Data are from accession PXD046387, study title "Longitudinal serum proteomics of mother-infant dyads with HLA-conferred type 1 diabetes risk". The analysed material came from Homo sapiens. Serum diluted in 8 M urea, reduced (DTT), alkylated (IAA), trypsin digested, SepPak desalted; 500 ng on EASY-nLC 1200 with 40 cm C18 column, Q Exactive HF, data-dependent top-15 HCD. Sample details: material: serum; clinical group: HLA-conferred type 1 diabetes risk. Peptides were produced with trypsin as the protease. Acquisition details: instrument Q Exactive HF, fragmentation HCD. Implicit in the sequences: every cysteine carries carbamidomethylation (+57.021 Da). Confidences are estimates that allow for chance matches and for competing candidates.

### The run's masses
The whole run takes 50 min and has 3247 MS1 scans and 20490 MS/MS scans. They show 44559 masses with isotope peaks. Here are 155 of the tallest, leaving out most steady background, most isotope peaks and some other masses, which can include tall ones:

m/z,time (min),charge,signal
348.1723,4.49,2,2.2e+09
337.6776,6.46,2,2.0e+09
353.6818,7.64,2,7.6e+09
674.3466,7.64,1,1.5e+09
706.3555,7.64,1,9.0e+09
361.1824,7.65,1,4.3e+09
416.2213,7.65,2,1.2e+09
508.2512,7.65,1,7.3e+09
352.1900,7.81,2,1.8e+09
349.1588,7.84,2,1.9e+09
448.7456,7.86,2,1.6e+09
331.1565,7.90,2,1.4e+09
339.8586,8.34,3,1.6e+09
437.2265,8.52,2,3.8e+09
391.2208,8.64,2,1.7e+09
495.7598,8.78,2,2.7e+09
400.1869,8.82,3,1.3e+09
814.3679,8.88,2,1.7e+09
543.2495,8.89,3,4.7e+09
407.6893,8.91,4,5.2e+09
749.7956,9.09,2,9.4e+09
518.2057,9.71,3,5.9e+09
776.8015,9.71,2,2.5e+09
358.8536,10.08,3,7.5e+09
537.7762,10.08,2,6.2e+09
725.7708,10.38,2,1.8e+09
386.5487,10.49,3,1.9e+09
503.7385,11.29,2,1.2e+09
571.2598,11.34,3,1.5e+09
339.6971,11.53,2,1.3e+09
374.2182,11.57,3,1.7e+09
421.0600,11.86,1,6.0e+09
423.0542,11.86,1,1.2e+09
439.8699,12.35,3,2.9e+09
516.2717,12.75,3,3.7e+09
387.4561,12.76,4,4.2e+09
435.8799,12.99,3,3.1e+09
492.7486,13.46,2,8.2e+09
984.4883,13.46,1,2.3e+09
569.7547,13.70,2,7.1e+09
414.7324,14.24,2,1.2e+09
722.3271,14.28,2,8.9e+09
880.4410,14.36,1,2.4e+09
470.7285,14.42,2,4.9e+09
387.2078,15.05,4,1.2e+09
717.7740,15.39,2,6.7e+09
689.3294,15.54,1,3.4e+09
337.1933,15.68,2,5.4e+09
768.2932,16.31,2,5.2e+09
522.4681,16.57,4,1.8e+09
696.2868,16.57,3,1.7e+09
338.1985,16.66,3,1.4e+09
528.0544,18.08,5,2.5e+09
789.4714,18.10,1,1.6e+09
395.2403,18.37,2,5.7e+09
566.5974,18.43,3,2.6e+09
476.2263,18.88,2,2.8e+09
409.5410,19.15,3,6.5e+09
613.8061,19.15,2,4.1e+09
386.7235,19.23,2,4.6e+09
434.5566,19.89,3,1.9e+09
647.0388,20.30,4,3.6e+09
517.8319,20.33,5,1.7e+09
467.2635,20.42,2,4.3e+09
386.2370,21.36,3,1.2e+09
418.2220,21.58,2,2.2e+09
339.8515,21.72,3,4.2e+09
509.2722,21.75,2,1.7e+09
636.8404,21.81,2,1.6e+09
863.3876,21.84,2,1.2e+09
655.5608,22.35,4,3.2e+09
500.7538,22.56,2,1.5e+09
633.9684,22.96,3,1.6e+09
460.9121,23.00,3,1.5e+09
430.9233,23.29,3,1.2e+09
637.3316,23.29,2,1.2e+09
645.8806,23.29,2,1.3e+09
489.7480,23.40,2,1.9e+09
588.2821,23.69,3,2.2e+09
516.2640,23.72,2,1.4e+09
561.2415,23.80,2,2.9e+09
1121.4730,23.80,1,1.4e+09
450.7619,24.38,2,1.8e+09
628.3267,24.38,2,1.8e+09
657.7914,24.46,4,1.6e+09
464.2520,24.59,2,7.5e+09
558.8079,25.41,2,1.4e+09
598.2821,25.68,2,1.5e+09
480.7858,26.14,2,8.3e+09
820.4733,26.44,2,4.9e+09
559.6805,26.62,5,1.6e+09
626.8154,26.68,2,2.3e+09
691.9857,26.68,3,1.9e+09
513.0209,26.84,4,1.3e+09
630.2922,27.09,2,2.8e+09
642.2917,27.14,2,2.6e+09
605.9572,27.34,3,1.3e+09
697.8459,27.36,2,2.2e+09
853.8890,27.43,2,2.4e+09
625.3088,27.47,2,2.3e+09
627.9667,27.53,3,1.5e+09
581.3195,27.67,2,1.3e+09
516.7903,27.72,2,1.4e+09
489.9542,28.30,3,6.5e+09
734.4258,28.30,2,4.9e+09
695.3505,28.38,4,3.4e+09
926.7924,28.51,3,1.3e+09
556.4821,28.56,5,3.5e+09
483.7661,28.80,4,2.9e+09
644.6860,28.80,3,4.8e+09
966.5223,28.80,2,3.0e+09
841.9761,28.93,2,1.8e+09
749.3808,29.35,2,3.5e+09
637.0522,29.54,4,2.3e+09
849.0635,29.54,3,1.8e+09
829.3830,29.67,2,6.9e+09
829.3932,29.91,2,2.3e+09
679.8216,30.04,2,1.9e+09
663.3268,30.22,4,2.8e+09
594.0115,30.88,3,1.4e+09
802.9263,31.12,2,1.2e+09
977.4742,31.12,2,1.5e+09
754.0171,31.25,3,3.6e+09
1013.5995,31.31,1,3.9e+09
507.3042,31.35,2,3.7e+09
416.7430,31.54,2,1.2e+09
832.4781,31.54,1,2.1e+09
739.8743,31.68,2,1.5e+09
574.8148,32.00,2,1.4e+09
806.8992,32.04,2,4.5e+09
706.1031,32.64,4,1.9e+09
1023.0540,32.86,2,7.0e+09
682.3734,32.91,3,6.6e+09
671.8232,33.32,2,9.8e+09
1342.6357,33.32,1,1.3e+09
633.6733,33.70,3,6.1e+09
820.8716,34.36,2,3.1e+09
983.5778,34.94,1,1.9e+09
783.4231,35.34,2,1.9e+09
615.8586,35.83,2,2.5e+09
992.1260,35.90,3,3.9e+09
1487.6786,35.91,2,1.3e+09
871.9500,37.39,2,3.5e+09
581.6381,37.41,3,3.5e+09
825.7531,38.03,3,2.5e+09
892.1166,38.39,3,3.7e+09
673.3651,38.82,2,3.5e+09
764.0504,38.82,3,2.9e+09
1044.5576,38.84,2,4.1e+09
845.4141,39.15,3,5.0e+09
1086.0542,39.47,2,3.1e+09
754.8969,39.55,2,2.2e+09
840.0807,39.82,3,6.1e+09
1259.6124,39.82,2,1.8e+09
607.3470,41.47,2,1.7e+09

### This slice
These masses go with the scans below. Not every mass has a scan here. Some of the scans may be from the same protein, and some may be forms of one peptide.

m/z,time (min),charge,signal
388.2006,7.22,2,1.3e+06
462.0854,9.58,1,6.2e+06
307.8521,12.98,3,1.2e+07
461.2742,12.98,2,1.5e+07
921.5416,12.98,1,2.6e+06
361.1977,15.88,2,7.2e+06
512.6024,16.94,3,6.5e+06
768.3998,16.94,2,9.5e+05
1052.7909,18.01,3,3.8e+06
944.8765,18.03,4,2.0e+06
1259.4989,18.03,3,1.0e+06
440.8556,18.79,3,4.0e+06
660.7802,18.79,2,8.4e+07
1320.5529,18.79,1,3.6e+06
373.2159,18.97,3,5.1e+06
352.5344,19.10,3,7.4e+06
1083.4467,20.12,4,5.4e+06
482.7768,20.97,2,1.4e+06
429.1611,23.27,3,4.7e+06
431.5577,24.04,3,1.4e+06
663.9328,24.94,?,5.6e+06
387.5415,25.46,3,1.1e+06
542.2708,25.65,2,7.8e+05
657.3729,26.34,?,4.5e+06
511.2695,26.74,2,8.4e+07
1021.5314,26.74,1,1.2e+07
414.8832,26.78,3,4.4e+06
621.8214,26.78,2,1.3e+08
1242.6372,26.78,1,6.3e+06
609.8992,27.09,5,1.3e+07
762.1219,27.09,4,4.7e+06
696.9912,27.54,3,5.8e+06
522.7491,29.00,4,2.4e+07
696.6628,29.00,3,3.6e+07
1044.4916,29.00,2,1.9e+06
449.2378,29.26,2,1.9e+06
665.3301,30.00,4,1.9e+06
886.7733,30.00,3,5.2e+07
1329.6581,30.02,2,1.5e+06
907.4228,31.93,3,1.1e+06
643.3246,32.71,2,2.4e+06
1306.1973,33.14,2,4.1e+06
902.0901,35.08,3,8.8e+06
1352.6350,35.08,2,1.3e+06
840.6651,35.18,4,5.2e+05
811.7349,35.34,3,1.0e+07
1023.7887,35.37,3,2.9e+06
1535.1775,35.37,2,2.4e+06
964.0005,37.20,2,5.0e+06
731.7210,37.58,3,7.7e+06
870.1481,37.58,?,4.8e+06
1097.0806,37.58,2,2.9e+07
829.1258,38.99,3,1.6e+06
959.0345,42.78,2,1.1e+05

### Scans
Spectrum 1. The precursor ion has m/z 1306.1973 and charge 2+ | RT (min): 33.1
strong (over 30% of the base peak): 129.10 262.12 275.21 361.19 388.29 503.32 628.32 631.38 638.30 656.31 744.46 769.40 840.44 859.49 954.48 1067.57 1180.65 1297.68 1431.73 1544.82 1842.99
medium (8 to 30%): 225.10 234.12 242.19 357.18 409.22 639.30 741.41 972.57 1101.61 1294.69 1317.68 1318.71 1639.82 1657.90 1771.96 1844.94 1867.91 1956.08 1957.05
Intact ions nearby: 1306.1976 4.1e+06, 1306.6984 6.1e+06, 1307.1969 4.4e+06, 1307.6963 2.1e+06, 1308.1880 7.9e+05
Peptide matches: {"NFVASHIANILNSEELDIQDLKK": "90%"}
Marked peaks: 769.40 -> b7, 656.31 -> b6, 744.46 -> y6, 1067.57 -> b10, 840.44 -> b8, 1842.99 -> y16, 638.30 -> b6-H2O, 1544.82 -> y13, 361.19 -> b3, 129.10 -> y1-H2O, 388.29 -> y3, 954.48 -> b9, 262.12 -> b2, 1297.68 -> precursor-NH3 2+, 1180.65 -> b11, 1431.73 -> y12, 859.49 -> y7, 628.32 -> a6, 631.38 -> y5, 275.21 -> y2, 503.32 -> y4, 234.12 -> a2, 741.41 -> a7, 1317.68 -> y11, 357.18 -> internal-DIQ, 1771.96 -> y15, 972.57 -> y8, 242.19 -> internal-LK, 1657.90 -> y14, 1294.69 -> b12, 1867.91 -> b17, 1101.61 -> y9, 409.22 -> internal-ASHI, 1639.82 -> b15, 225.10 -> internal-SH, 1956.08 -> y17

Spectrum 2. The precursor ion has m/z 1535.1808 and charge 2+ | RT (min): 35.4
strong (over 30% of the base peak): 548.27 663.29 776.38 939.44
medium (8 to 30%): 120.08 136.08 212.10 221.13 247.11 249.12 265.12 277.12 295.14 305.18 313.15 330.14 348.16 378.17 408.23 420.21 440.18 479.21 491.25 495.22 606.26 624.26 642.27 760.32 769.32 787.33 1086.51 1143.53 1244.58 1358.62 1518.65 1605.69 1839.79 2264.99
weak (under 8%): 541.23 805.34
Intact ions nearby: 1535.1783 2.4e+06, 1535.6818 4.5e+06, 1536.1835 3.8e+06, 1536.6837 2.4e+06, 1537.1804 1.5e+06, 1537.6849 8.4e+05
Peptide matches: {"YTTFEYPNTISFSCNTGFYLN[+0.9840]GADSAK": "99%"}
Marked peaks: 663.29 -> y7, 548.27 -> y6, 776.38 -> y8, 939.44 -> y9, 348.16 -> b3-H2O, 1839.79 -> y17, 305.18 -> y3, 313.15 -> internal-PNT, 1143.53 -> y11, 295.14 -> internal-PNT-H2O, 378.17 -> internal-TFE, 249.12 -> internal-TF, 277.12 -> internal-FE, 1605.69 -> y15, 136.08 -> imm. Y, 440.18 -> internal-FEY, 624.26 -> b5-H2O, 642.27 -> b5, 221.13 -> internal-TF-CO, 1244.58 -> y12, 212.10 -> internal-PN, 787.33 -> b6-H2O, 420.21 -> y4, 120.08 -> imm. F, 247.11 -> b2-H2O, 265.12 -> b2, 1086.51 -> y10, 479.21 -> internal-TTFE, 2264.99 -> y21, 491.25 -> y5, 495.22 -> b4-H2O, 1518.65 -> y14, 1358.62 -> y13, 805.34 -> b6, 541.23 -> internal-TFEY

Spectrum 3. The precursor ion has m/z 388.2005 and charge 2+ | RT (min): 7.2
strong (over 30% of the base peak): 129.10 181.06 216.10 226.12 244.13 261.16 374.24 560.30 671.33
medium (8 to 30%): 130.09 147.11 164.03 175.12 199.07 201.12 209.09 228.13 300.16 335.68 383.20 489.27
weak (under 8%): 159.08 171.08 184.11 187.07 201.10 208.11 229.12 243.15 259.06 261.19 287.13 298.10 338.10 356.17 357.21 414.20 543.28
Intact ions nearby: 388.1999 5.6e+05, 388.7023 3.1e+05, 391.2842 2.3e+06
Peptide matches: {"SQADINK": "99%"}
Marked peaks: 261.16 -> y2, 560.30 -> y5, 129.10 -> y1-H2O, 216.10 -> b2, 374.24 -> y3, 244.13 -> y2-NH3, 671.33 -> y6-NH3, 147.11 -> y1, 489.27 -> y4, 228.13 -> internal-IN, 199.07 -> b2-NH3, 201.12 -> internal-DI-CO, 300.16 -> internal-ADI, 130.09 -> y1-NH3, 335.68 -> y6-H2O 2+, 159.08 -> internal-AD-CO, 243.15 -> y2-H2O, 187.07 -> internal-AD, 414.20 -> internal-ADIN, 543.28 -> y5-NH3, 287.13 -> b3, 229.12 -> internal-DI, 357.21 -> y3-NH3

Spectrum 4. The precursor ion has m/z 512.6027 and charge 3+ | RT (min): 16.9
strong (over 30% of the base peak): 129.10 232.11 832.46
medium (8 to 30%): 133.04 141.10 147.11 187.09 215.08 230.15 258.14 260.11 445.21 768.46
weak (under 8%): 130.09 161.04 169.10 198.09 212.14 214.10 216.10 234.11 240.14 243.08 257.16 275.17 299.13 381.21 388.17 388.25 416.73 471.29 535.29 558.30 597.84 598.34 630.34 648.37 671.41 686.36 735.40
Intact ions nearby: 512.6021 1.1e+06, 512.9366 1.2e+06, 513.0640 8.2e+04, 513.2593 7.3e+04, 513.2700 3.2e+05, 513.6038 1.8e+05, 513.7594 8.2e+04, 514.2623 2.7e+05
Peptide matches: {"CVQSTKPSLM[+15.9949]IQK": "99%"}
Marked peaks: 232.11 -> a2, 129.10 -> y1-H2O, 832.46 -> y7, 768.46 -> y7-CH4SO, 260.11 -> b2, 133.04 -> a1, 147.11 -> y1, 258.14 -> y2-NH3, 230.15 -> internal-TK, 445.21 -> internal-PSLM[+15.9949], 130.09 -> y1-NH3, 275.17 -> y2, 388.25 -> y3, 198.09 -> internal-QS-H2O, 257.16 -> y2-H2O, 735.40 -> y6, 388.17 -> b3, 630.34 -> y11-NH3 2+, 558.30 -> internal-PSLM[+15.9949]I, 671.41 -> y6-CH4SO, 216.10 -> internal-QS, 471.29 -> y4-CH4SO, 212.14 -> internal-TK-H2O, 535.29 -> y4, 416.73 -> y7 2+, 648.37 -> y5

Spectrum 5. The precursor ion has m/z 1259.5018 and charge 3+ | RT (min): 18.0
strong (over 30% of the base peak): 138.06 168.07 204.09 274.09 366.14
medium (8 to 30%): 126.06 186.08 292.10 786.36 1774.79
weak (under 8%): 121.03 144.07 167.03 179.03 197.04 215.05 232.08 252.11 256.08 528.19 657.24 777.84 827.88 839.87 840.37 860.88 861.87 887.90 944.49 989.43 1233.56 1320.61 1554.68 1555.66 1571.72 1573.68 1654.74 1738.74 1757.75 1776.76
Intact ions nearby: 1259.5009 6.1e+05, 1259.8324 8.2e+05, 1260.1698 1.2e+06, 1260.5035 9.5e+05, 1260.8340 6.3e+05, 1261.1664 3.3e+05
Peptide matches: {"N[+2204.7724]HSCEPCQTLAVR": "90%"}
Marked peaks: 204.09 -> HexNAc oxonium, 138.06 -> HexNAc fragment oxonium, 168.07 -> HexNAc-2H2O oxonium, 366.14 -> HexHexNAc oxonium, 274.09 -> NeuAc-H2O oxonium, 186.08 -> HexNAc-H2O oxonium, 1774.79 -> Y1, 292.10 -> NeuAc oxonium, 786.36 -> Y0 2+, 1571.72 -> Y0, 944.49 -> y8, 144.07 -> HexNAc fragment oxonium, 1320.61 -> y11, 887.90 -> Y1 2+, 528.19 -> Hex2HexNAc oxonium, 657.24 -> HexHexNAcNeuAc oxonium, 252.11 -> b2, 989.43 -> Y2 2+, 1233.56 -> y10

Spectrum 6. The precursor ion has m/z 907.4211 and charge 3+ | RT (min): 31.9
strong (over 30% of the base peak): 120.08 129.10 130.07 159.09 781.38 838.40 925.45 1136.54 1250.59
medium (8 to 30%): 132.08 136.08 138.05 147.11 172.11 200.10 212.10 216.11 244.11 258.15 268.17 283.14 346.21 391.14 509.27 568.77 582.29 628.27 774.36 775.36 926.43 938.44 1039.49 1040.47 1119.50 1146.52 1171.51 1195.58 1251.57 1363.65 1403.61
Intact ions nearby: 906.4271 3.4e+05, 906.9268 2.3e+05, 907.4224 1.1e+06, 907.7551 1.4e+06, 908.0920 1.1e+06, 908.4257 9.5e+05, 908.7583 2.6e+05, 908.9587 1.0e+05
Peptide matches: {"QAPGQGLEWM[+15.9949]GWINPNSGGTNYAQK": "95%"}
Marked peaks: 159.09 -> imm. W, 1136.54 -> y11, 925.45 -> y9, 1250.59 -> y12, 781.38 -> b8, 129.10 -> y1-H2O, 838.40 -> y8, 212.10 -> internal-NP, 172.11 -> a2, 283.14 -> internal-PGQ, 1039.49 -> y10, 147.11 -> y1, 136.08 -> imm. Y, 582.29 -> internal-PGQGLE, 258.15 -> y2-NH3, 1171.51 -> b11, 244.11 -> internal-GW, 1119.50 -> y11-NH3, 346.21 -> y3, 568.77 -> y11 2+, 775.36 -> y14 2+, 391.14 -> internal-WM[+15.9949]G, 1363.65 -> y13, 200.10 -> b2, 509.27 -> y4, 216.11 -> internal-GW-CO

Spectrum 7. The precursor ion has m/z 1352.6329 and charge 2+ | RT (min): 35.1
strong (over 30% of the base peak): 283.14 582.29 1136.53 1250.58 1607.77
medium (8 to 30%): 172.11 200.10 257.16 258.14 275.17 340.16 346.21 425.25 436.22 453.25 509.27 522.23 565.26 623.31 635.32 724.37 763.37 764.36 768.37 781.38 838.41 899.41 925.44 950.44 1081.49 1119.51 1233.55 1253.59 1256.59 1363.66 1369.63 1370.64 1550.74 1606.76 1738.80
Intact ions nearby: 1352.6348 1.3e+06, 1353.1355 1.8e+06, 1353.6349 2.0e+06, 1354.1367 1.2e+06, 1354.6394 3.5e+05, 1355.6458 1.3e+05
Compared with scan 6, the neutral mass is about 15.99 Da lighter. Shared peaks include scan 6's b8, y3, y4, y8, y9, y11, y12 and y13.
Peptide matches: {"QAPGQGLEWMGWINPNSGGTNYAQK": "99%"}
Marked peaks: 1136.53 -> y11, 283.14 -> internal-PGQ, 582.29 -> internal-PGQGLE, 1250.58 -> y12, 1607.77 -> y15 iso1, 522.23 -> b6-NH3, 925.44 -> y9, 838.41 -> y8, 340.16 -> internal-PGQG, 1119.51 -> y11-NH3, 172.11 -> a2, 346.21 -> y3, 1363.66 -> y13, 764.36 -> b8-NH3, 453.25 -> internal-PGQGL, 1606.76 -> y15, 781.38 -> b8, 509.27 -> y4, 258.14 -> y2-NH3, 950.44 -> b9-NH3, 1233.55 -> y12-NH3, 635.32 -> b7-NH3, 623.31 -> y5, 724.37 -> y6, 275.17 -> y2, 763.37 -> b8-H2O, 257.16 -> y2-H2O, 200.10 -> b2

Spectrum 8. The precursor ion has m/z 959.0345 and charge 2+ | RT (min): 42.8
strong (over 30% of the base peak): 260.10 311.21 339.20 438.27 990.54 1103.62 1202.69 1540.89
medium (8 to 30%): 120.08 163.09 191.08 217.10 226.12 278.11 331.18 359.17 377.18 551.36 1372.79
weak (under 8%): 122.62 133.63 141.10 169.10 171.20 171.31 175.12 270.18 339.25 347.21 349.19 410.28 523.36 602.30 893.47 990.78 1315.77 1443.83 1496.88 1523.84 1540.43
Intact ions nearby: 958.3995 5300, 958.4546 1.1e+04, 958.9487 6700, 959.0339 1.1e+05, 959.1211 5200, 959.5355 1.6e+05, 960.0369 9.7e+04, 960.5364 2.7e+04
Peptide matches: {"[+43.0058]-FSVPAGIVIPSFQALTAR": "90%"}
Marked peaks: 990.54 -> y9, 1540.89 -> y15, 1202.69 -> y11, 260.10 -> b2-H2O, 438.27 -> internal-PAGIV, 339.20 -> internal-PAGI, 1103.62 -> y10, 226.12 -> internal-PAG, 359.17 -> b3-H2O, 278.11 -> b2, 191.08 -> b1, 120.08 -> imm. F, 1372.79 -> y13, 551.36 -> internal-PAGIVI, 377.18 -> b3, 163.09 -> a1, 169.10 -> internal-PA, 1315.77 -> y12, 141.10 -> internal-PA-CO, 1443.83 -> y14, 175.12 -> y1, 270.18 -> internal-GIV, 1523.84 -> y15-NH3, 602.30 -> b6, 349.19 -> a3, 893.47 -> y8, 347.21 -> y3

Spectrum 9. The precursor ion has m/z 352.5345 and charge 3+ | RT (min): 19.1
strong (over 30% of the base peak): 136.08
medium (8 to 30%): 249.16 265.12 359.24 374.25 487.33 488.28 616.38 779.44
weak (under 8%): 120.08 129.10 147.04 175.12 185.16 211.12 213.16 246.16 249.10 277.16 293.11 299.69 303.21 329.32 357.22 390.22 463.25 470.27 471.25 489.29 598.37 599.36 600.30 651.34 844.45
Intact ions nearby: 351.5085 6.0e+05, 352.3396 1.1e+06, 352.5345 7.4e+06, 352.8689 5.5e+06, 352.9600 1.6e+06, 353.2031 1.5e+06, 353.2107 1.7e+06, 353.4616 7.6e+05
Peptide matches: {"KYLYEIAR": "90%"}
Marked peaks: 136.08 -> imm. Y, 249.16 -> internal-YL-CO, 265.12 -> internal-YE-CO, 488.28 -> y4, 359.24 -> y3, 246.16 -> y2, 175.12 -> y1, 293.11 -> internal-YE, 277.16 -> internal-YL, 470.27 -> y4-H2O, 651.34 -> y5, 471.25 -> y4-NH3

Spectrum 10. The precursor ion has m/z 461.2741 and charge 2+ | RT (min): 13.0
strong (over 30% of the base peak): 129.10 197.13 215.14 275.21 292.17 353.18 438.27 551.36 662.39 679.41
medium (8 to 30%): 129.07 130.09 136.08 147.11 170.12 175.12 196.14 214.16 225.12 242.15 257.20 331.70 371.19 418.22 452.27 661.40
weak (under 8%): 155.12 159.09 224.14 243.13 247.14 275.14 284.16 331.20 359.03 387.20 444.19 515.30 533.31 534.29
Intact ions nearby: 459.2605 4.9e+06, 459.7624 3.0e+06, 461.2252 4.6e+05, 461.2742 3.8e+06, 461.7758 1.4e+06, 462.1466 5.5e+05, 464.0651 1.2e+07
Peptide matches: {"EIQIYKK": "99%"}
Marked peaks: 129.10 -> y1-H2O, 215.14 -> a2, 353.18 -> b3-H2O, 292.17 -> internal-YK, 438.27 -> y3, 275.21 -> y2, 662.39 -> y5-NH3, 551.36 -> y4, 679.41 -> y5, 147.11 -> y1, 225.12 -> b2-H2O, 130.09 -> y1-NH3, 242.15 -> internal-IQ, 136.08 -> imm. Y, 331.70 -> y5-NH3 2+, 257.20 -> y2-H2O, 214.16 -> internal-IQ-CO, 452.27 -> precursor-H2O 2+, 371.19 -> b3, 533.31 -> internal-QIYK, 243.13 -> b2

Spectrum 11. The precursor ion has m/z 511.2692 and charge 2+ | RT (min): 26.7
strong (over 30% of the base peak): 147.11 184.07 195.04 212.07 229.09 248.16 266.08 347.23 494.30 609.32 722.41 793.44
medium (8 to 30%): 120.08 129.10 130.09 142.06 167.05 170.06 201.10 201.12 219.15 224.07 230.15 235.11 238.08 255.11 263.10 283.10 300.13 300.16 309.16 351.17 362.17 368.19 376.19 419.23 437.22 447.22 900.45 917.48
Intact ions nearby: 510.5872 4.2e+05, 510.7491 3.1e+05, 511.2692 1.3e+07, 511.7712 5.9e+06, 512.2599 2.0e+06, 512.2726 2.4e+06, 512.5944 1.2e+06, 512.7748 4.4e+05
Peptide matches: {"NNALDFVTK": "99%"}
Marked peaks: 248.16 -> y2, 609.32 -> y5, 722.41 -> y6, 229.09 -> b2, 212.07 -> b2-NH3, 494.30 -> y4, 793.44 -> y7, 347.23 -> y3, 147.11 -> y1, 283.10 -> b3-NH3, 120.08 -> imm. F, 376.19 -> internal-LDF, 263.10 -> internal-DF, 300.13 -> b3, 129.10 -> y1-H2O, 230.15 -> y2-H2O, 130.09 -> y1-NH3, 362.17 -> internal-DFV, 235.11 -> internal-DF-CO, 201.10 -> a2, 201.12 -> internal-VT

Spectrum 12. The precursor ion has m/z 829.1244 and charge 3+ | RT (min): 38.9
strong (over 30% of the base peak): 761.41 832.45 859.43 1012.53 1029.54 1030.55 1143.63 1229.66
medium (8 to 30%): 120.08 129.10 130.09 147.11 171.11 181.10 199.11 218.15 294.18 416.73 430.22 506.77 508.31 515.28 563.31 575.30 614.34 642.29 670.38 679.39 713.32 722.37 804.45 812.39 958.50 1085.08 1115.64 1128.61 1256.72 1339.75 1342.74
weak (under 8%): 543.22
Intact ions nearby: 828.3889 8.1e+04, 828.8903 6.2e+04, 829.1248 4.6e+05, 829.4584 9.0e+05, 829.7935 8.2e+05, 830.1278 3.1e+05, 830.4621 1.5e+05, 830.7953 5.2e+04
Peptide matches: {"RNPFVFAPTLLTVAVHFEEVAK": "99%"}
Marked peaks: 832.45 -> b7, 1030.55 -> b9, 1029.54 -> y9, 859.43 -> y7, 1229.66 -> y11, 761.41 -> b6, 1012.53 -> b9-H2O, 1143.63 -> b10, 614.34 -> b5, 958.50 -> y8, 722.37 -> y6, 1128.61 -> y10, 181.10 -> internal-PT-H2O, 120.08 -> imm. F, 804.45 -> a7, 563.31 -> b10-H2O 2+, 218.15 -> y2, 1342.74 -> y12, 147.11 -> y1, 129.10 -> y1-H2O, 416.73 -> b7 2+, 430.22 -> y7 2+, 1115.64 -> a10, 515.28 -> b4, 199.11 -> internal-PT, 130.09 -> y1-NH3, 506.77 -> b9-H2O 2+, 1085.08 -> b19 2+, 171.11 -> internal-VA, 1256.72 -> b11, 1339.75 -> b12-H2O, 670.38 -> b12-H2O 2+, 575.30 -> y5, 679.39 -> b12 2+, 543.22 -> internal-HFEE

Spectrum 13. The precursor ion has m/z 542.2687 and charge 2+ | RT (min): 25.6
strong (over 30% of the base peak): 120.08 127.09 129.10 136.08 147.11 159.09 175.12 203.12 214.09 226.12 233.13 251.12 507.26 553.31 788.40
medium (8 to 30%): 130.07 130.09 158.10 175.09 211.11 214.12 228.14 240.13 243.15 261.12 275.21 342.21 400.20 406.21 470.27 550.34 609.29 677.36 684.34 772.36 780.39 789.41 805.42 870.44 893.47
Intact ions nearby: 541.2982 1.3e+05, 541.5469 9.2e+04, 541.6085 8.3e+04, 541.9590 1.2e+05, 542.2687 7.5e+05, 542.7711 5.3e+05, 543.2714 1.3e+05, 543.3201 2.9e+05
Peptide matches: {"FMQAVTGW[+15.9949]K": "75%", "something else": "25%"}
Marked peaks: 120.08 -> imm. F, 129.10 -> y1-H2O, 251.12 -> a2, 147.11 -> y1, 159.09 -> imm. W, 788.40 -> y7-NH3, 507.26 -> y4, 677.36 -> y6, 805.42 -> y7, 406.21 -> y3, 130.09 -> y1-NH3

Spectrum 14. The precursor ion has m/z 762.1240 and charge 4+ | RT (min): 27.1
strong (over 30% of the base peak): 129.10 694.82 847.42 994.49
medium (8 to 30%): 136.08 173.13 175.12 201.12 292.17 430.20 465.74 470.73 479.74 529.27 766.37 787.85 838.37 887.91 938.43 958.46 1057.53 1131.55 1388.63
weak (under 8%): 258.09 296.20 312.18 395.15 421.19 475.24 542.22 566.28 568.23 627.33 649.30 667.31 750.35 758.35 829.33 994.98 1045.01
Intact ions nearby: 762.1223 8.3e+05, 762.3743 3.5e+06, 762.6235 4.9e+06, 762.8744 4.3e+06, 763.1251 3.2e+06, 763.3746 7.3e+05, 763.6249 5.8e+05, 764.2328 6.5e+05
Peptide matches: {"YKAEEHTVVLTVTGEPCHFPFQYHR": "98%"}
Marked peaks: 847.42 -> y6, 994.49 -> y7, 694.82 -> y10 2+, 1388.63 -> y10, 838.37 -> y13 2+, 136.08 -> imm. Y, 175.12 -> y1, 173.13 -> internal-TV-CO, 1057.53 -> b9, 1131.55 -> y8, 938.43 -> y15 2+, 479.74 -> b8 2+, 430.20 -> b7 2+, 958.46 -> b8, 529.27 -> b9 2+, 292.17 -> b2, 201.12 -> internal-TV, 887.91 -> y14 2+, 787.85 -> y12 2+, 470.73 -> b8-H2O 2+, 421.19 -> b7-H2O 2+, 627.33 -> b11-H2O 2+, 542.22 -> internal-PCHF, 758.35 -> b6, 994.98 -> y16 2+, 475.24 -> y3, 395.15 -> internal-PCH, 312.18 -> y2, 566.28 -> y8 2+, 258.09 -> internal-PC

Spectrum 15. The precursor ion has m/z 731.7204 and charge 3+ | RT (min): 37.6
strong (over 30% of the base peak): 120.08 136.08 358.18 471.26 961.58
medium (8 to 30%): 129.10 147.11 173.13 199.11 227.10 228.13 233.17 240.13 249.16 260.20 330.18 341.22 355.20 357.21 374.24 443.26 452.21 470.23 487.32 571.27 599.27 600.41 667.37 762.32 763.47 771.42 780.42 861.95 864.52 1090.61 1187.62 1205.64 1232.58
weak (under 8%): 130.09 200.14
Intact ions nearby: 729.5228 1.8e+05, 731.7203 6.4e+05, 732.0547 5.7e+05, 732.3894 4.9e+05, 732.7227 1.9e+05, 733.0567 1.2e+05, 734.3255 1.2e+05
Peptide matches: {"[-17.0265]-QVFLYPEKDEPTYILNIK": "99%"}
Marked peaks: 120.08 -> imm. F, 358.18 -> b3, 961.58 -> y8, 136.08 -> imm. Y, 471.26 -> b4, 487.32 -> y4, 443.26 -> a4, 599.27 -> internal-PEKDE, 129.10 -> y1-H2O, 780.42 -> y13 2+, 374.24 -> y3, 763.47 -> y6, 227.10 -> internal-PE, 470.23 -> internal-PEKD, 1205.64 -> y10, 199.11 -> internal-PT, 600.41 -> y5, 355.20 -> internal-PEK, 147.11 -> y1, 330.18 -> a3, 260.20 -> y2, 864.52 -> y7, 861.95 -> y14 2+, 228.13 -> internal-LN, 667.37 -> y11 2+, 357.21 -> y3-NH3, 1090.61 -> y9, 341.22 -> internal-ILN, 1232.58 -> b10, 771.42 -> y13-H2O 2+, 1187.62 -> y10-H2O, 200.14 -> internal-LN-CO, 130.09 -> y1-NH3

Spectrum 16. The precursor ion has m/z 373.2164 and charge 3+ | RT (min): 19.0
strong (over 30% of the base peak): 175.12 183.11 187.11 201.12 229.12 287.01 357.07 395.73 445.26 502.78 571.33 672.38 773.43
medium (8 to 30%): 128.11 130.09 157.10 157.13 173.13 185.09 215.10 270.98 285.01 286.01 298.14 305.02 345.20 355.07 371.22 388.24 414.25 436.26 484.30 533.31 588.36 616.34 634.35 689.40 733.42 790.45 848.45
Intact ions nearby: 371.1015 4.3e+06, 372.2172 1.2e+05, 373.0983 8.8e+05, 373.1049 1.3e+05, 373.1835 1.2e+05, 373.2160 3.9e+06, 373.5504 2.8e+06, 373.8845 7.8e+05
Peptide matches: {"LDVTTSIGRR": "99%"}
Marked peaks: 187.11 -> internal-DV-CO, 445.26 -> y8 2+, 175.12 -> y1, 502.78 -> y9 2+, 395.73 -> y7 2+, 201.12 -> a2, 571.33 -> y5-NH3, 773.43 -> y7-NH3, 672.38 -> y6-NH3, 229.12 -> b2, 215.10 -> internal-DV, 345.20 -> y6 2+, 371.22 -> y3-NH3, 588.36 -> y5, 484.30 -> y4-NH3, 689.40 -> y6, 790.45 -> y7, 436.26 -> y8-H2O 2+, 388.24 -> y3, 414.25 -> internal-SIGR

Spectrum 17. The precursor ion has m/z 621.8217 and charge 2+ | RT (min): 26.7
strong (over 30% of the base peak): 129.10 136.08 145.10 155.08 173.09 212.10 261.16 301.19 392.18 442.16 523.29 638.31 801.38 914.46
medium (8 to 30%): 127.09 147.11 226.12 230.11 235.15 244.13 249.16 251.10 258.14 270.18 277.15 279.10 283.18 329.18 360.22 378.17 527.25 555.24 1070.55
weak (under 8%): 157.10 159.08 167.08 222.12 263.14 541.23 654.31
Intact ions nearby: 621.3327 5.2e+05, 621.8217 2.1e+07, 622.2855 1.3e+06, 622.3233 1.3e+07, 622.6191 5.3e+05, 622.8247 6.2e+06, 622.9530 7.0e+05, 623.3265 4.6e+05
Peptide matches: {"ATGVLYDYVNK": "99%"}
Marked peaks: 212.10 -> b3-H2O, 801.38 -> y6, 261.16 -> y2, 914.46 -> y7, 129.10 -> y1-H2O, 301.19 -> a4, 523.29 -> y4, 392.18 -> internal-LYD, 136.08 -> imm. Y, 638.31 -> y5, 145.10 -> a2, 155.08 -> b2-H2O, 173.09 -> b2, 442.16 -> internal-YDY, 360.22 -> y3, 1070.55 -> y9, 279.10 -> internal-YD, 230.11 -> b3, 258.14 -> internal-TGV, 329.18 -> b4, 244.13 -> y2-NH3, 378.17 -> internal-DYV, 555.24 -> internal-LYDY, 147.11 -> y1, 249.16 -> internal-LY-CO, 277.15 -> internal-LY, 270.18 -> internal-GVL, 235.15 -> internal-YV-CO, 251.10 -> internal-YD-CO, 159.08 -> internal-TG, 541.23 -> internal-YDYV, 157.10 -> internal-GV, 263.14 -> internal-YV

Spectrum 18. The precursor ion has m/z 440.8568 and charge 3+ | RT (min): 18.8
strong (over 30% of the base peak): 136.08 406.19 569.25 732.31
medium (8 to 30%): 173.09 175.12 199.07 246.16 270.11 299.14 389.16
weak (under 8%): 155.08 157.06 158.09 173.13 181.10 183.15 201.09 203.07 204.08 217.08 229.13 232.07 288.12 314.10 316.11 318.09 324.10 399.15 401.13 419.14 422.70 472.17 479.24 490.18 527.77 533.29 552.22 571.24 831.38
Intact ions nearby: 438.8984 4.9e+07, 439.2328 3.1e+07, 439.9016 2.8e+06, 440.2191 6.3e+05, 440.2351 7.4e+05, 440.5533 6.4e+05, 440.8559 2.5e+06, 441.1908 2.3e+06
Peptide matches: {"SDDTAVYYCAR": "99%"}
Marked peaks: 136.08 -> imm. Y, 569.25 -> y4, 732.31 -> y5, 406.19 -> y3, 175.12 -> y1, 173.09 -> internal-TA, 199.07 -> internal-DT-H2O, 270.11 -> internal-DTA-H2O, 389.16 -> y3-NH3, 246.16 -> y2, 490.18 -> b5, 401.13 -> b4-H2O, 472.17 -> b5-H2O, 217.08 -> internal-DT, 318.09 -> b3, 158.09 -> y1-NH3, 203.07 -> b2, 288.12 -> internal-DTA, 419.14 -> b4, 204.08 -> internal-CA-CO, 324.10 -> internal-YC, 232.07 -> internal-CA, 571.24 -> b6-H2O, 155.08 -> internal-TA-H2O, 831.38 -> y6, 552.22 -> y4-NH3, 229.13 -> y2-NH3

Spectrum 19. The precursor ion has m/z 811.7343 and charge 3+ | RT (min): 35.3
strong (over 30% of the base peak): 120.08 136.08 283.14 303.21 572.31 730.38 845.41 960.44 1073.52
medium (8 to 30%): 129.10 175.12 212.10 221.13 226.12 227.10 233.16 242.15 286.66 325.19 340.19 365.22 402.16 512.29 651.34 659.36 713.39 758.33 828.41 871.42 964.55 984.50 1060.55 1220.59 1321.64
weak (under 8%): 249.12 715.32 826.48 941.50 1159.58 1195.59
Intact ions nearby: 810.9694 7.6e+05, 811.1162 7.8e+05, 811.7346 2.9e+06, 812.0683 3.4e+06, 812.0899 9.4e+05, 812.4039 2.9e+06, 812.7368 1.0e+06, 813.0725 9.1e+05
Peptide matches: {"[+43.0058]-DKDQEVLLQTFLDDASPGDKR": "85%", "something else": "15%"}
Marked peaks: 303.21 -> y2, 960.44 -> y9, 120.08 -> imm. F, 572.31 -> y5, 1073.52 -> y10, 730.38 -> y7, 845.41 -> y8, 175.12 -> y1, 871.42 -> b7, 1321.64 -> y12, 1220.59 -> y11, 758.33 -> b6, 286.66 -> y5 2+, 242.15 -> internal-LQ, 984.50 -> b8, 221.13 -> internal-TF-CO, 402.16 -> b3, 249.12 -> internal-TF, 1195.59 -> b10-H2O

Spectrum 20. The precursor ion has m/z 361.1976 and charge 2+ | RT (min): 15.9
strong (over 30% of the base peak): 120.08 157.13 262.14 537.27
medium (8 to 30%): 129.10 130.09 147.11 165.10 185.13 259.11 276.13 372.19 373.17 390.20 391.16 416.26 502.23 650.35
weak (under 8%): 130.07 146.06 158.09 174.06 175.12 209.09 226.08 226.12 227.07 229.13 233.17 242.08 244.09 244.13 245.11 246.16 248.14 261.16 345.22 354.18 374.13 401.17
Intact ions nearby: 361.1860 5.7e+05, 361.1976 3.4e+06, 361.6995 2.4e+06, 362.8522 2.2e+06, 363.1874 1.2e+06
Peptide matches: {"ALFGEGK": "90%"}
Marked peaks: 157.13 -> a2, 537.27 -> y5, 120.08 -> imm. F, 373.17 -> y4-NH3, 372.19 -> y4-H2O, 147.11 -> y1, 185.13 -> b2, 391.16 -> internal-FGEG, 129.10 -> y1-H2O, 390.20 -> y4, 130.09 -> y1-NH3, 650.35 -> y6, 244.09 -> internal-GEG, 233.17 -> internal-LF-CO, 226.08 -> internal-GEG-H2O, 261.16 -> internal-LF

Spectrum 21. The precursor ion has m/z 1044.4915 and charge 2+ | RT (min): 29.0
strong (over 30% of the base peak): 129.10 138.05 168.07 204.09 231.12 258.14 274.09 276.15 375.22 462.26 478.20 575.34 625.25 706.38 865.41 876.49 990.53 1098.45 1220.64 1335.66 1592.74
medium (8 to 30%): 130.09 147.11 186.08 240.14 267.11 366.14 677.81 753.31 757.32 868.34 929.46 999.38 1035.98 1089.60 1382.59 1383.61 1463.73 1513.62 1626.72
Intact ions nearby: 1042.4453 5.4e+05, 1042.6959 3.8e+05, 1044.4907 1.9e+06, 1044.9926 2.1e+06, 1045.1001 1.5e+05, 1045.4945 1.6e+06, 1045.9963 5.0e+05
Peptide matches: {"DDKHEQDMVNGIMLSVEK": "99%"}
Marked peaks: 478.20 -> b4-H2O, 462.26 -> y4, 706.38 -> y6, 129.10 -> y1-H2O, 258.14 -> y2-H2O, 990.53 -> y9, 276.15 -> y2, 625.25 -> b5, 575.34 -> y5, 865.41 -> y15 2+, 1335.66 -> y12, 1592.74 -> y14, 375.22 -> y3, 876.49 -> y8, 1220.64 -> y11, 1098.45 -> b9, 1463.73 -> y13, 147.11 -> y1, 1382.59 -> b12, 868.34 -> b7, 929.46 -> y16 2+, 1089.60 -> y10, 1035.98 -> precursor-NH3 2+, 267.11 -> internal-HE, 753.31 -> b6, 130.09 -> y1-NH3, 757.32 -> b13 2+, 1626.72 -> b14, 999.38 -> b8, 1513.62 -> b13

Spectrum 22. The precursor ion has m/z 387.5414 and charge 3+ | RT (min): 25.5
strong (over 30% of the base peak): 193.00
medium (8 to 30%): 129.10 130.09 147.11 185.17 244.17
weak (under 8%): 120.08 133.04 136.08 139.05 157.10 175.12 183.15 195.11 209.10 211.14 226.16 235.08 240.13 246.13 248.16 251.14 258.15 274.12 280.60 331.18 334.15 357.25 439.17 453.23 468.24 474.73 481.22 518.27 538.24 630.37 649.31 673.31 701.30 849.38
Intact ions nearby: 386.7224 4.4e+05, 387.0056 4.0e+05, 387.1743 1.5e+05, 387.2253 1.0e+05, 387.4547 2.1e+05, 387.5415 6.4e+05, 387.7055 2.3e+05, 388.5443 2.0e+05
Peptide matches: {"VLVD[-18.0106]HFGYTK": "85%", "something else": "15%"}
Marked peaks: 129.10 -> y1-H2O, 147.11 -> y1, 130.09 -> y1-NH3, 185.17 -> a2, 136.08 -> imm. Y, 248.16 -> y2, 120.08 -> imm. F, 849.38 -> y7, 474.73 -> y8 2+, 468.24 -> y4

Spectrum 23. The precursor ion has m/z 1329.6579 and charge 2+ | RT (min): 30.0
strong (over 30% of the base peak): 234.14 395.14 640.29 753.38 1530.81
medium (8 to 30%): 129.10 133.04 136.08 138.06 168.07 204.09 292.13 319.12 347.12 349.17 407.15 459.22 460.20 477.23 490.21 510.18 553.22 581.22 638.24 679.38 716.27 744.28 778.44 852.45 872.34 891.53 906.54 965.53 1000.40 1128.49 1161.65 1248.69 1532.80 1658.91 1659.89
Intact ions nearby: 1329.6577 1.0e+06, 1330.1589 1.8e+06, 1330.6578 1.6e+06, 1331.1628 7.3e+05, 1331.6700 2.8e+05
Peptide matches: {"YACWYQQKPGQSPVLVIYQDSK": "99%"}
Marked peaks: 1530.81 -> y14, 640.29 -> y5, 753.38 -> y6, 395.14 -> b3, 234.14 -> y2, 129.10 -> y1-H2O, 1161.65 -> y10, 349.17 -> y3, 852.45 -> y7, 965.53 -> y8, 477.23 -> y4, 744.28 -> b5, 581.22 -> b4, 292.13 -> internal-YQ, 1248.69 -> y11, 1000.40 -> b7, 347.12 -> internal-CW, 872.34 -> b6, 553.22 -> a4, 1658.91 -> y15, 460.20 -> y4-NH3, 319.12 -> internal-CW-CO, 136.08 -> imm. Y, 459.22 -> y4-H2O, 1128.49 -> b8, 510.18 -> internal-CWY, 407.15 -> internal-YQD, 133.04 -> imm. C(cam), 638.24 -> internal-CWYQ

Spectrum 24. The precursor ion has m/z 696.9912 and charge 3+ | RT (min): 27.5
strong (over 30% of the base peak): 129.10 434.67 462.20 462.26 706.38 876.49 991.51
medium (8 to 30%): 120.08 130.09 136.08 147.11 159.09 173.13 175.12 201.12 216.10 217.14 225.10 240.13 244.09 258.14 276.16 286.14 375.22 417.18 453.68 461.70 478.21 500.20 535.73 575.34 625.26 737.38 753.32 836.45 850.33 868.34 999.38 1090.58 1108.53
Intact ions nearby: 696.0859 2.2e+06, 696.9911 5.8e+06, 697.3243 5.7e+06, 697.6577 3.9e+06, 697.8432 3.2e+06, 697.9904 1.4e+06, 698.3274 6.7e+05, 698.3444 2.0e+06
Relative to scan 21, the neutral mass is about 0.98 Da heavier. Recurring here: that scan's b8, y1, y2, y3, y4, y5, y6 and y8. Moved by the same mass: scan 21's y9 to 991.51, y10 to 1090.58.
Peptide matches: {"DDKHEQDMVN[+0.9840]GIMLSVEK": "99%"}
Marked peaks: 991.51 -> y9, 706.38 -> y6, 434.67 -> b7 2+, 129.10 -> y1-H2O, 462.26 -> y4, 876.49 -> y8, 868.34 -> b7, 575.34 -> y5, 999.38 -> b8, 1090.58 -> y10, 147.11 -> y1, 276.16 -> y2, 500.20 -> b8 2+, 201.12 -> internal-LS, 478.21 -> b4-H2O, 244.09 -> internal-QD, 375.22 -> y3, 130.09 -> y1-NH3, 753.32 -> b6, 173.13 -> internal-LS-CO, 216.10 -> internal-QD-CO, 850.33 -> b7-H2O, 417.18 -> internal-N[+0.9840]GIM, 625.26 -> b5

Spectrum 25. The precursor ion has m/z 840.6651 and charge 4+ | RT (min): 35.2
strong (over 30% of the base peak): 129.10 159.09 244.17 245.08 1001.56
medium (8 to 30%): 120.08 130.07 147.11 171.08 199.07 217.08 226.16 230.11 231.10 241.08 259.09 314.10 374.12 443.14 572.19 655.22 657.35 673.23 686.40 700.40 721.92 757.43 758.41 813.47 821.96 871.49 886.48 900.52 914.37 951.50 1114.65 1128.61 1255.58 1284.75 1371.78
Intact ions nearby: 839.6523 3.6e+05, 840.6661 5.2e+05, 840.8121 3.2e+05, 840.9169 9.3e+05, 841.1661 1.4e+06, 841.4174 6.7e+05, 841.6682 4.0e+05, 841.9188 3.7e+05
Peptide matches: {"ESDEETQIKVNWEEEAASGLLTSLKDNVPK": "90%"}
Marked peaks: 244.17 -> y2, 1001.56 -> y9, 129.10 -> y1-H2O, 159.09 -> imm. W, 245.08 -> internal-DE, 1114.65 -> y10, 900.52 -> y8, 314.10 -> b3-H2O, 259.09 -> internal-EE, 1371.78 -> y13, 241.08 -> internal-EE-H2O, 226.16 -> y2-H2O, 443.14 -> b4-H2O, 700.40 -> y6, 1255.58 -> b11-H2O, 686.40 -> y13 2+, 147.11 -> y1, 673.23 -> b6-H2O, 886.48 -> y17 2+, 721.92 -> y14 2+, 199.07 -> b2-H2O, 914.37 -> b8-H2O, 813.47 -> y7, 230.11 -> internal-TQ, 1284.75 -> y12, 757.43 -> y15 2+, 231.10 -> internal-ET, 217.08 -> b2, 821.96 -> y16 2+, 374.12 -> internal-DEE

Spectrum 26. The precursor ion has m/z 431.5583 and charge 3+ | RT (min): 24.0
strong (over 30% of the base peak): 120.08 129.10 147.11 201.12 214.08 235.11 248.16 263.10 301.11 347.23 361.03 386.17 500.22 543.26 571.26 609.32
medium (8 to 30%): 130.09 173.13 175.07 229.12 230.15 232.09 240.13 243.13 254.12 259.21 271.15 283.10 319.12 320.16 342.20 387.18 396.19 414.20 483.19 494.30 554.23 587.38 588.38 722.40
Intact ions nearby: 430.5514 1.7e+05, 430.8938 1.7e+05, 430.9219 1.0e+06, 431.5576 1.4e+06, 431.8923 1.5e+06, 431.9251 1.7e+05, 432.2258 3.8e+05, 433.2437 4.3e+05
Relative to scan 11, this peptide measures about 271.13 Da heavier. Recurring here: scan 11's y1, y2, y3, y4, y5 and y6. Moved by the same mass: scan 11's b2 to 500.22 (b4 here), b3 to 571.26 (b5 here).
Peptide matches: {"NRN[+0.9840]NALDFVTK": "70%", "NRNN[+0.9840]ALDFVTK": "25%"}
The site of the modification is ambiguous.
Marked peaks, assuming the first: 571.26 -> b5, 248.16 -> y2, 609.32 -> y5, 543.26 -> a5, 500.22 -> b4, 301.11 -> internal-N[+0.9840]NA, 235.11 -> internal-DF-CO, 263.10 -> internal-DF, 129.10 -> y1-H2O, 147.11 -> y1, 120.08 -> imm. F, 201.12 -> internal-VT, 347.23 -> y3, 494.30 -> y4, 271.15 -> b2, 414.20 -> internal-N[+0.9840]NAL, 230.15 -> y2-H2O, 130.09 -> y1-NH3, 229.12 -> internal-LD, 254.12 -> b2-NH3, 173.13 -> internal-VT-CO, 554.23 -> b5-NH3, 483.19 -> b4-NH3, 722.40 -> y6

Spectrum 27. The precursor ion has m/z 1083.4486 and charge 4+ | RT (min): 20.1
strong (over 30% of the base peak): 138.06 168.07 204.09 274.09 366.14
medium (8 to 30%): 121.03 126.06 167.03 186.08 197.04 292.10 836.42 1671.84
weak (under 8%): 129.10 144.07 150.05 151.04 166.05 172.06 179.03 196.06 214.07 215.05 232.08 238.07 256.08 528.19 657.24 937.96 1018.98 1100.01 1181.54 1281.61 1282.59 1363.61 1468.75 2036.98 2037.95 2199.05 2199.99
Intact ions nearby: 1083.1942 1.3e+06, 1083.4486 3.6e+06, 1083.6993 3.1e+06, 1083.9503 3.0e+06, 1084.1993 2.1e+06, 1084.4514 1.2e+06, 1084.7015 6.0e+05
Peptide matches: no reliable match

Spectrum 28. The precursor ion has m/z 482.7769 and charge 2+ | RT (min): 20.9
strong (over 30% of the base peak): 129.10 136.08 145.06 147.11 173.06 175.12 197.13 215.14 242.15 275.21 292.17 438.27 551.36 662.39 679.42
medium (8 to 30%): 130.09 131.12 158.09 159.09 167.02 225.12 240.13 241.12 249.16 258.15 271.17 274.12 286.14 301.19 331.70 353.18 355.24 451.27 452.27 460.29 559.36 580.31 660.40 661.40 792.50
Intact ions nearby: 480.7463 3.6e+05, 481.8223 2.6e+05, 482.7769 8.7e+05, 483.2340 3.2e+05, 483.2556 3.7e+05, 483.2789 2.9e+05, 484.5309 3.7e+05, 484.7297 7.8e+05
Compared with scan 10, the neutral mass is about 43.01 Da heavier. The peaks in common include scan 10's y1, y2, y3, y4 and y5. Moved by the same mass: scan 10's b2 to 286.14.
Peptide matches: {"[+43.0058]-EIQIYKK": "90%"}
Marked peaks: 173.06 -> b1, 129.10 -> y1-H2O, 136.08 -> imm. Y, 292.17 -> internal-YK, 438.27 -> y3, 242.15 -> internal-IQ, 551.36 -> y4, 145.06 -> a1, 679.42 -> y5, 662.39 -> y5-NH3, 147.11 -> y1, 275.21 -> y2, 130.09 -> y1-NH3, 792.50 -> y6, 286.14 -> b2, 355.24 -> internal-IQI, 258.15 -> a2, 331.70 -> y5-NH3 2+

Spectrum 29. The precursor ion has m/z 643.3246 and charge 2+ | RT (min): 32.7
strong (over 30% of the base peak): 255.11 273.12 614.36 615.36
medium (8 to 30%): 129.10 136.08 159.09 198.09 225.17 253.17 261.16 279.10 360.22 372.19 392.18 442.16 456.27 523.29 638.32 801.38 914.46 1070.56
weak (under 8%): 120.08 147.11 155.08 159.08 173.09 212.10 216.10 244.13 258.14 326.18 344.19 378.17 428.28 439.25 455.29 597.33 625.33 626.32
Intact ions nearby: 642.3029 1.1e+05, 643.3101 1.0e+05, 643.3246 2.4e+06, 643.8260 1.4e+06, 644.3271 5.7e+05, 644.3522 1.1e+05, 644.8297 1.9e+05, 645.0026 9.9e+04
Relative to scan 17, this peptide measures about 43.01 Da heavier. Shared peaks include scan 17's y1, y2, y3, y4, y5, y6, y7 and y9. Moved by the same mass: scan 17's b2 to 216.10, b3 to 273.12, b4 to 372.19.
Peptide matches: {"[+43.0058]-ATGVLYDYVNK": "90%"}
Marked peaks: 255.11 -> b3-H2O, 273.12 -> b3, 914.46 -> y7, 801.38 -> y6, 261.16 -> y2, 198.09 -> b2-H2O, 372.19 -> b4, 136.08 -> imm. Y, 523.29 -> y4, 129.10 -> y1-H2O, 392.18 -> internal-LYD, 638.32 -> y5, 442.16 -> internal-YDY, 360.22 -> y3, 279.10 -> internal-YD, 1070.56 -> y9, 258.14 -> internal-TGV, 147.11 -> y1, 244.13 -> y2-NH3, 159.08 -> internal-TG, 378.17 -> internal-DYV, 216.10 -> b2, 344.19 -> a4

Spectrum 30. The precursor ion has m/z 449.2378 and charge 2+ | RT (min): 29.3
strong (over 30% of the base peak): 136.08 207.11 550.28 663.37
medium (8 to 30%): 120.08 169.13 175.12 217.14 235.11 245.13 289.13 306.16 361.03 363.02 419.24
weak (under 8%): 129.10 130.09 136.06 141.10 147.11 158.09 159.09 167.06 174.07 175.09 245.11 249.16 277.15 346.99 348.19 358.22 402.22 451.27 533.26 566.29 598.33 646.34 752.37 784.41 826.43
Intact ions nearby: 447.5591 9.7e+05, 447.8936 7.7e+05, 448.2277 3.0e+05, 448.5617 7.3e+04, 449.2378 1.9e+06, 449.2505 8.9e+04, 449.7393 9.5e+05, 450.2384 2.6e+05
Peptide matches: {"AYLMLMR": "99%"}
Marked peaks: 136.08 -> imm. Y, 663.37 -> y5, 207.11 -> a2, 550.28 -> y4, 235.11 -> b2, 175.12 -> y1, 419.24 -> y3, 217.14 -> internal-LM-CO, 245.13 -> internal-LM, 289.13 -> y2-NH3, 306.16 -> y2, 402.22 -> y3-NH3, 249.16 -> internal-YL-CO, 158.09 -> y1-NH3, 826.43 -> y6, 358.22 -> internal-LML, 533.26 -> y4-NH3, 277.15 -> internal-YL, 646.34 -> y5-NH3, 348.19 -> b3

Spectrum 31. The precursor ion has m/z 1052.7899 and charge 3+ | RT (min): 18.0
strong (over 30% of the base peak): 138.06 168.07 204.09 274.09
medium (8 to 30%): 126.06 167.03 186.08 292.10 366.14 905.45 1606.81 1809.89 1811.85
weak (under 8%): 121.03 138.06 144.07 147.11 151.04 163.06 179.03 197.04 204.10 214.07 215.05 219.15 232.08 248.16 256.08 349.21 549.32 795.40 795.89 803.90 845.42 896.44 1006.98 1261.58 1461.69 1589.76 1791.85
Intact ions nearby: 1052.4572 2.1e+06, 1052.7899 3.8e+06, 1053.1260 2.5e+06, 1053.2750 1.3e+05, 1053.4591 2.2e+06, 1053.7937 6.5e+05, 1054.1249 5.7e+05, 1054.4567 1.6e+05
Peptide matches: {"FVEGSHN[+1548.5448]STVSLTTK picked at isotope +1": "90%"}
Marked peaks: 204.09 -> HexNAc oxonium, 138.06 -> HexNAc fragment oxonium, 168.07 -> HexNAc-2H2O oxonium, 274.09 -> NeuAc-H2O oxonium, 366.14 -> HexHexNAc oxonium, 186.08 -> HexNAc-H2O oxonium, 1809.89 -> Y1, 905.45 -> Y1 2+, 292.10 -> NeuAc oxonium, 1606.81 -> Y0, 144.07 -> HexNAc fragment oxonium, 803.90 -> Y0 2+, 349.21 -> y3, 549.32 -> y5, 1006.98 -> Y2 2+, 248.16 -> y2, 219.15 -> a2, 147.11 -> y1

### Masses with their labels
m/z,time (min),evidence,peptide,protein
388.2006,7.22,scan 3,SQADINK,APOB
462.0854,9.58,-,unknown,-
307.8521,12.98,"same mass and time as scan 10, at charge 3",EIQIYKK,APOB
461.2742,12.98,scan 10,EIQIYKK,APOB
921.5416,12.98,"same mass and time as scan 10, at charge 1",EIQIYKK,APOB
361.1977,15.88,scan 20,ALFGEGK,APOB
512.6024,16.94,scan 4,CVQSTKPSLM[+15.9949]IQK,APOB
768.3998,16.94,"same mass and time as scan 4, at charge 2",CVQSTKPSLM[+15.9949]IQK,APOB
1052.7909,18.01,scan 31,FVEGSHN[+1548.5448]STVSLTTK picked at isotope +1,APOB
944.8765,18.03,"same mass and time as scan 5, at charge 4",N[+2204.7724]HSCEPCQTLAVR,F12
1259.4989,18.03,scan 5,N[+2204.7724]HSCEPCQTLAVR,F12
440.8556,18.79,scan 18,SDDTAVYYCAR,IGHV1-2 (or a close relative)
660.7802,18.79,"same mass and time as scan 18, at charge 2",SDDTAVYYCAR,IGHV1-2 (or a close relative)
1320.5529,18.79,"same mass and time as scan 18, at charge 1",SDDTAVYYCAR,IGHV1-2 (or a close relative)
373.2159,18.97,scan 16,LDVTTSIGRR,APOB
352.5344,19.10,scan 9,KYLYEIAR,ALB
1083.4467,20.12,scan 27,unknown,-
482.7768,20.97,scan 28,[+43.0058]-EIQIYKK,APOB
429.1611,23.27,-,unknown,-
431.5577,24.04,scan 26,NRN[+0.9840]NALDFVTK (site uncertain),APOB
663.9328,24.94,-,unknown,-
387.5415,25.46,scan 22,VLVD[-18.0106]HFGYTK,APOB
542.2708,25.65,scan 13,FMQAVTGW[+15.9949]K (uncertain),"AGT, if the peptide is right"
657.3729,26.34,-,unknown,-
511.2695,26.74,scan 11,NNALDFVTK,APOB
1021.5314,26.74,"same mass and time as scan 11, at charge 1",NNALDFVTK,APOB
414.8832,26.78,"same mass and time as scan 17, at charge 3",ATGVLYDYVNK,APOB
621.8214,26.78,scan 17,ATGVLYDYVNK,APOB
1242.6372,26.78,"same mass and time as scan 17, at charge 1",ATGVLYDYVNK,APOB
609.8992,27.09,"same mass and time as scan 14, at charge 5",YKAEEHTVVLTVTGEPCHFPFQYHR,F12
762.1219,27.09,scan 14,YKAEEHTVVLTVTGEPCHFPFQYHR,F12
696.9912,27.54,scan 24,DDKHEQDMVN[+0.9840]GIMLSVEK,APOB
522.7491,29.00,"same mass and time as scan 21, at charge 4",DDKHEQDMVNGIMLSVEK,APOB
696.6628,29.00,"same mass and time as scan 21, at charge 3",DDKHEQDMVNGIMLSVEK,APOB
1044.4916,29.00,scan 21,DDKHEQDMVNGIMLSVEK,APOB
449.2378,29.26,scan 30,AYLMLMR,APOB
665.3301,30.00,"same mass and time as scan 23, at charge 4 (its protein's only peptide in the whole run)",YACWYQQKPGQSPVLVIYQDSK,IGLV3-1 (rests on one peptide)
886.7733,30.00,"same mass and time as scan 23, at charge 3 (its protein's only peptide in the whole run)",YACWYQQKPGQSPVLVIYQDSK,IGLV3-1 (rests on one peptide)
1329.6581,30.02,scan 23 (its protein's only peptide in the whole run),YACWYQQKPGQSPVLVIYQDSK,IGLV3-1 (rests on one peptide)
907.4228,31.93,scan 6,QAPGQGLEWM[+15.9949]GWINPNSGGTNYAQK,IGHV1-2
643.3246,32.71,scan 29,[+43.0058]-ATGVLYDYVNK,APOB
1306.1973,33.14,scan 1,NFVASHIANILNSEELDIQDLKK,APOB
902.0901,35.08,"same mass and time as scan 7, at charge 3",QAPGQGLEWMGWINPNSGGTNYAQK,IGHV1-2
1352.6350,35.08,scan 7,QAPGQGLEWMGWINPNSGGTNYAQK,IGHV1-2
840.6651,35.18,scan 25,ESDEETQIKVNWEEEAASGLLTSLKDNVPK,APOB
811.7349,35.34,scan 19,[+43.0058]-DKDQEVLLQTFLDDASPGDKR,APOB
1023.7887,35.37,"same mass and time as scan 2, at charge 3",YTTFEYPNTISFSCNTGFYLN[+0.9840]GADSAK,APOH
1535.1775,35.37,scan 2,YTTFEYPNTISFSCNTGFYLN[+0.9840]GADSAK,APOH
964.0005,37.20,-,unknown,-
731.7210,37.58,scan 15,[-17.0265]-QVFLYPEKDEPTYILNIK,APOB
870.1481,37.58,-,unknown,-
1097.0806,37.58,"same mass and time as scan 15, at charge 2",[-17.0265]-QVFLYPEKDEPTYILNIK,APOB
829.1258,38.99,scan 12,RNPFVFAPTLLTVAVHFEEVAK,AFM
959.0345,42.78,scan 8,[+43.0058]-FSVPAGIVIPSFQALTAR,APOB

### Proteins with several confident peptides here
- Scans 1, 3, 4, 8, 10, 11, 15, 16, 17, 19, 20, 21, 22, 24, 25, 26, 28, 29, 30 and 31: 17 peptides of Apolipoprotein B-100 (APOB, P04114). These scans cover residues 140-157, 513-525, 538-558, 561-567, 570-576, 591-613, 733-760, 3008-3014, 3211-3221, 3405-3419, 3690-3699, 3767-3773, 3869-3886 and 4047-4087 of its 4563 residues.
- Scans 5 and 14: 2 peptides of Coagulation factor XII (F12, P00748). These scans cover residues 31-55 and 433-445 of its 615 residues.
- Scans 6, 7 and 18: 2 peptides of Immunoglobulin heavy variable 1-2 (IGHV1-2, P23083). These scans cover residues 58-82 and 107-117 of its 117 residues. 1 of the peptides could also come from a close relative.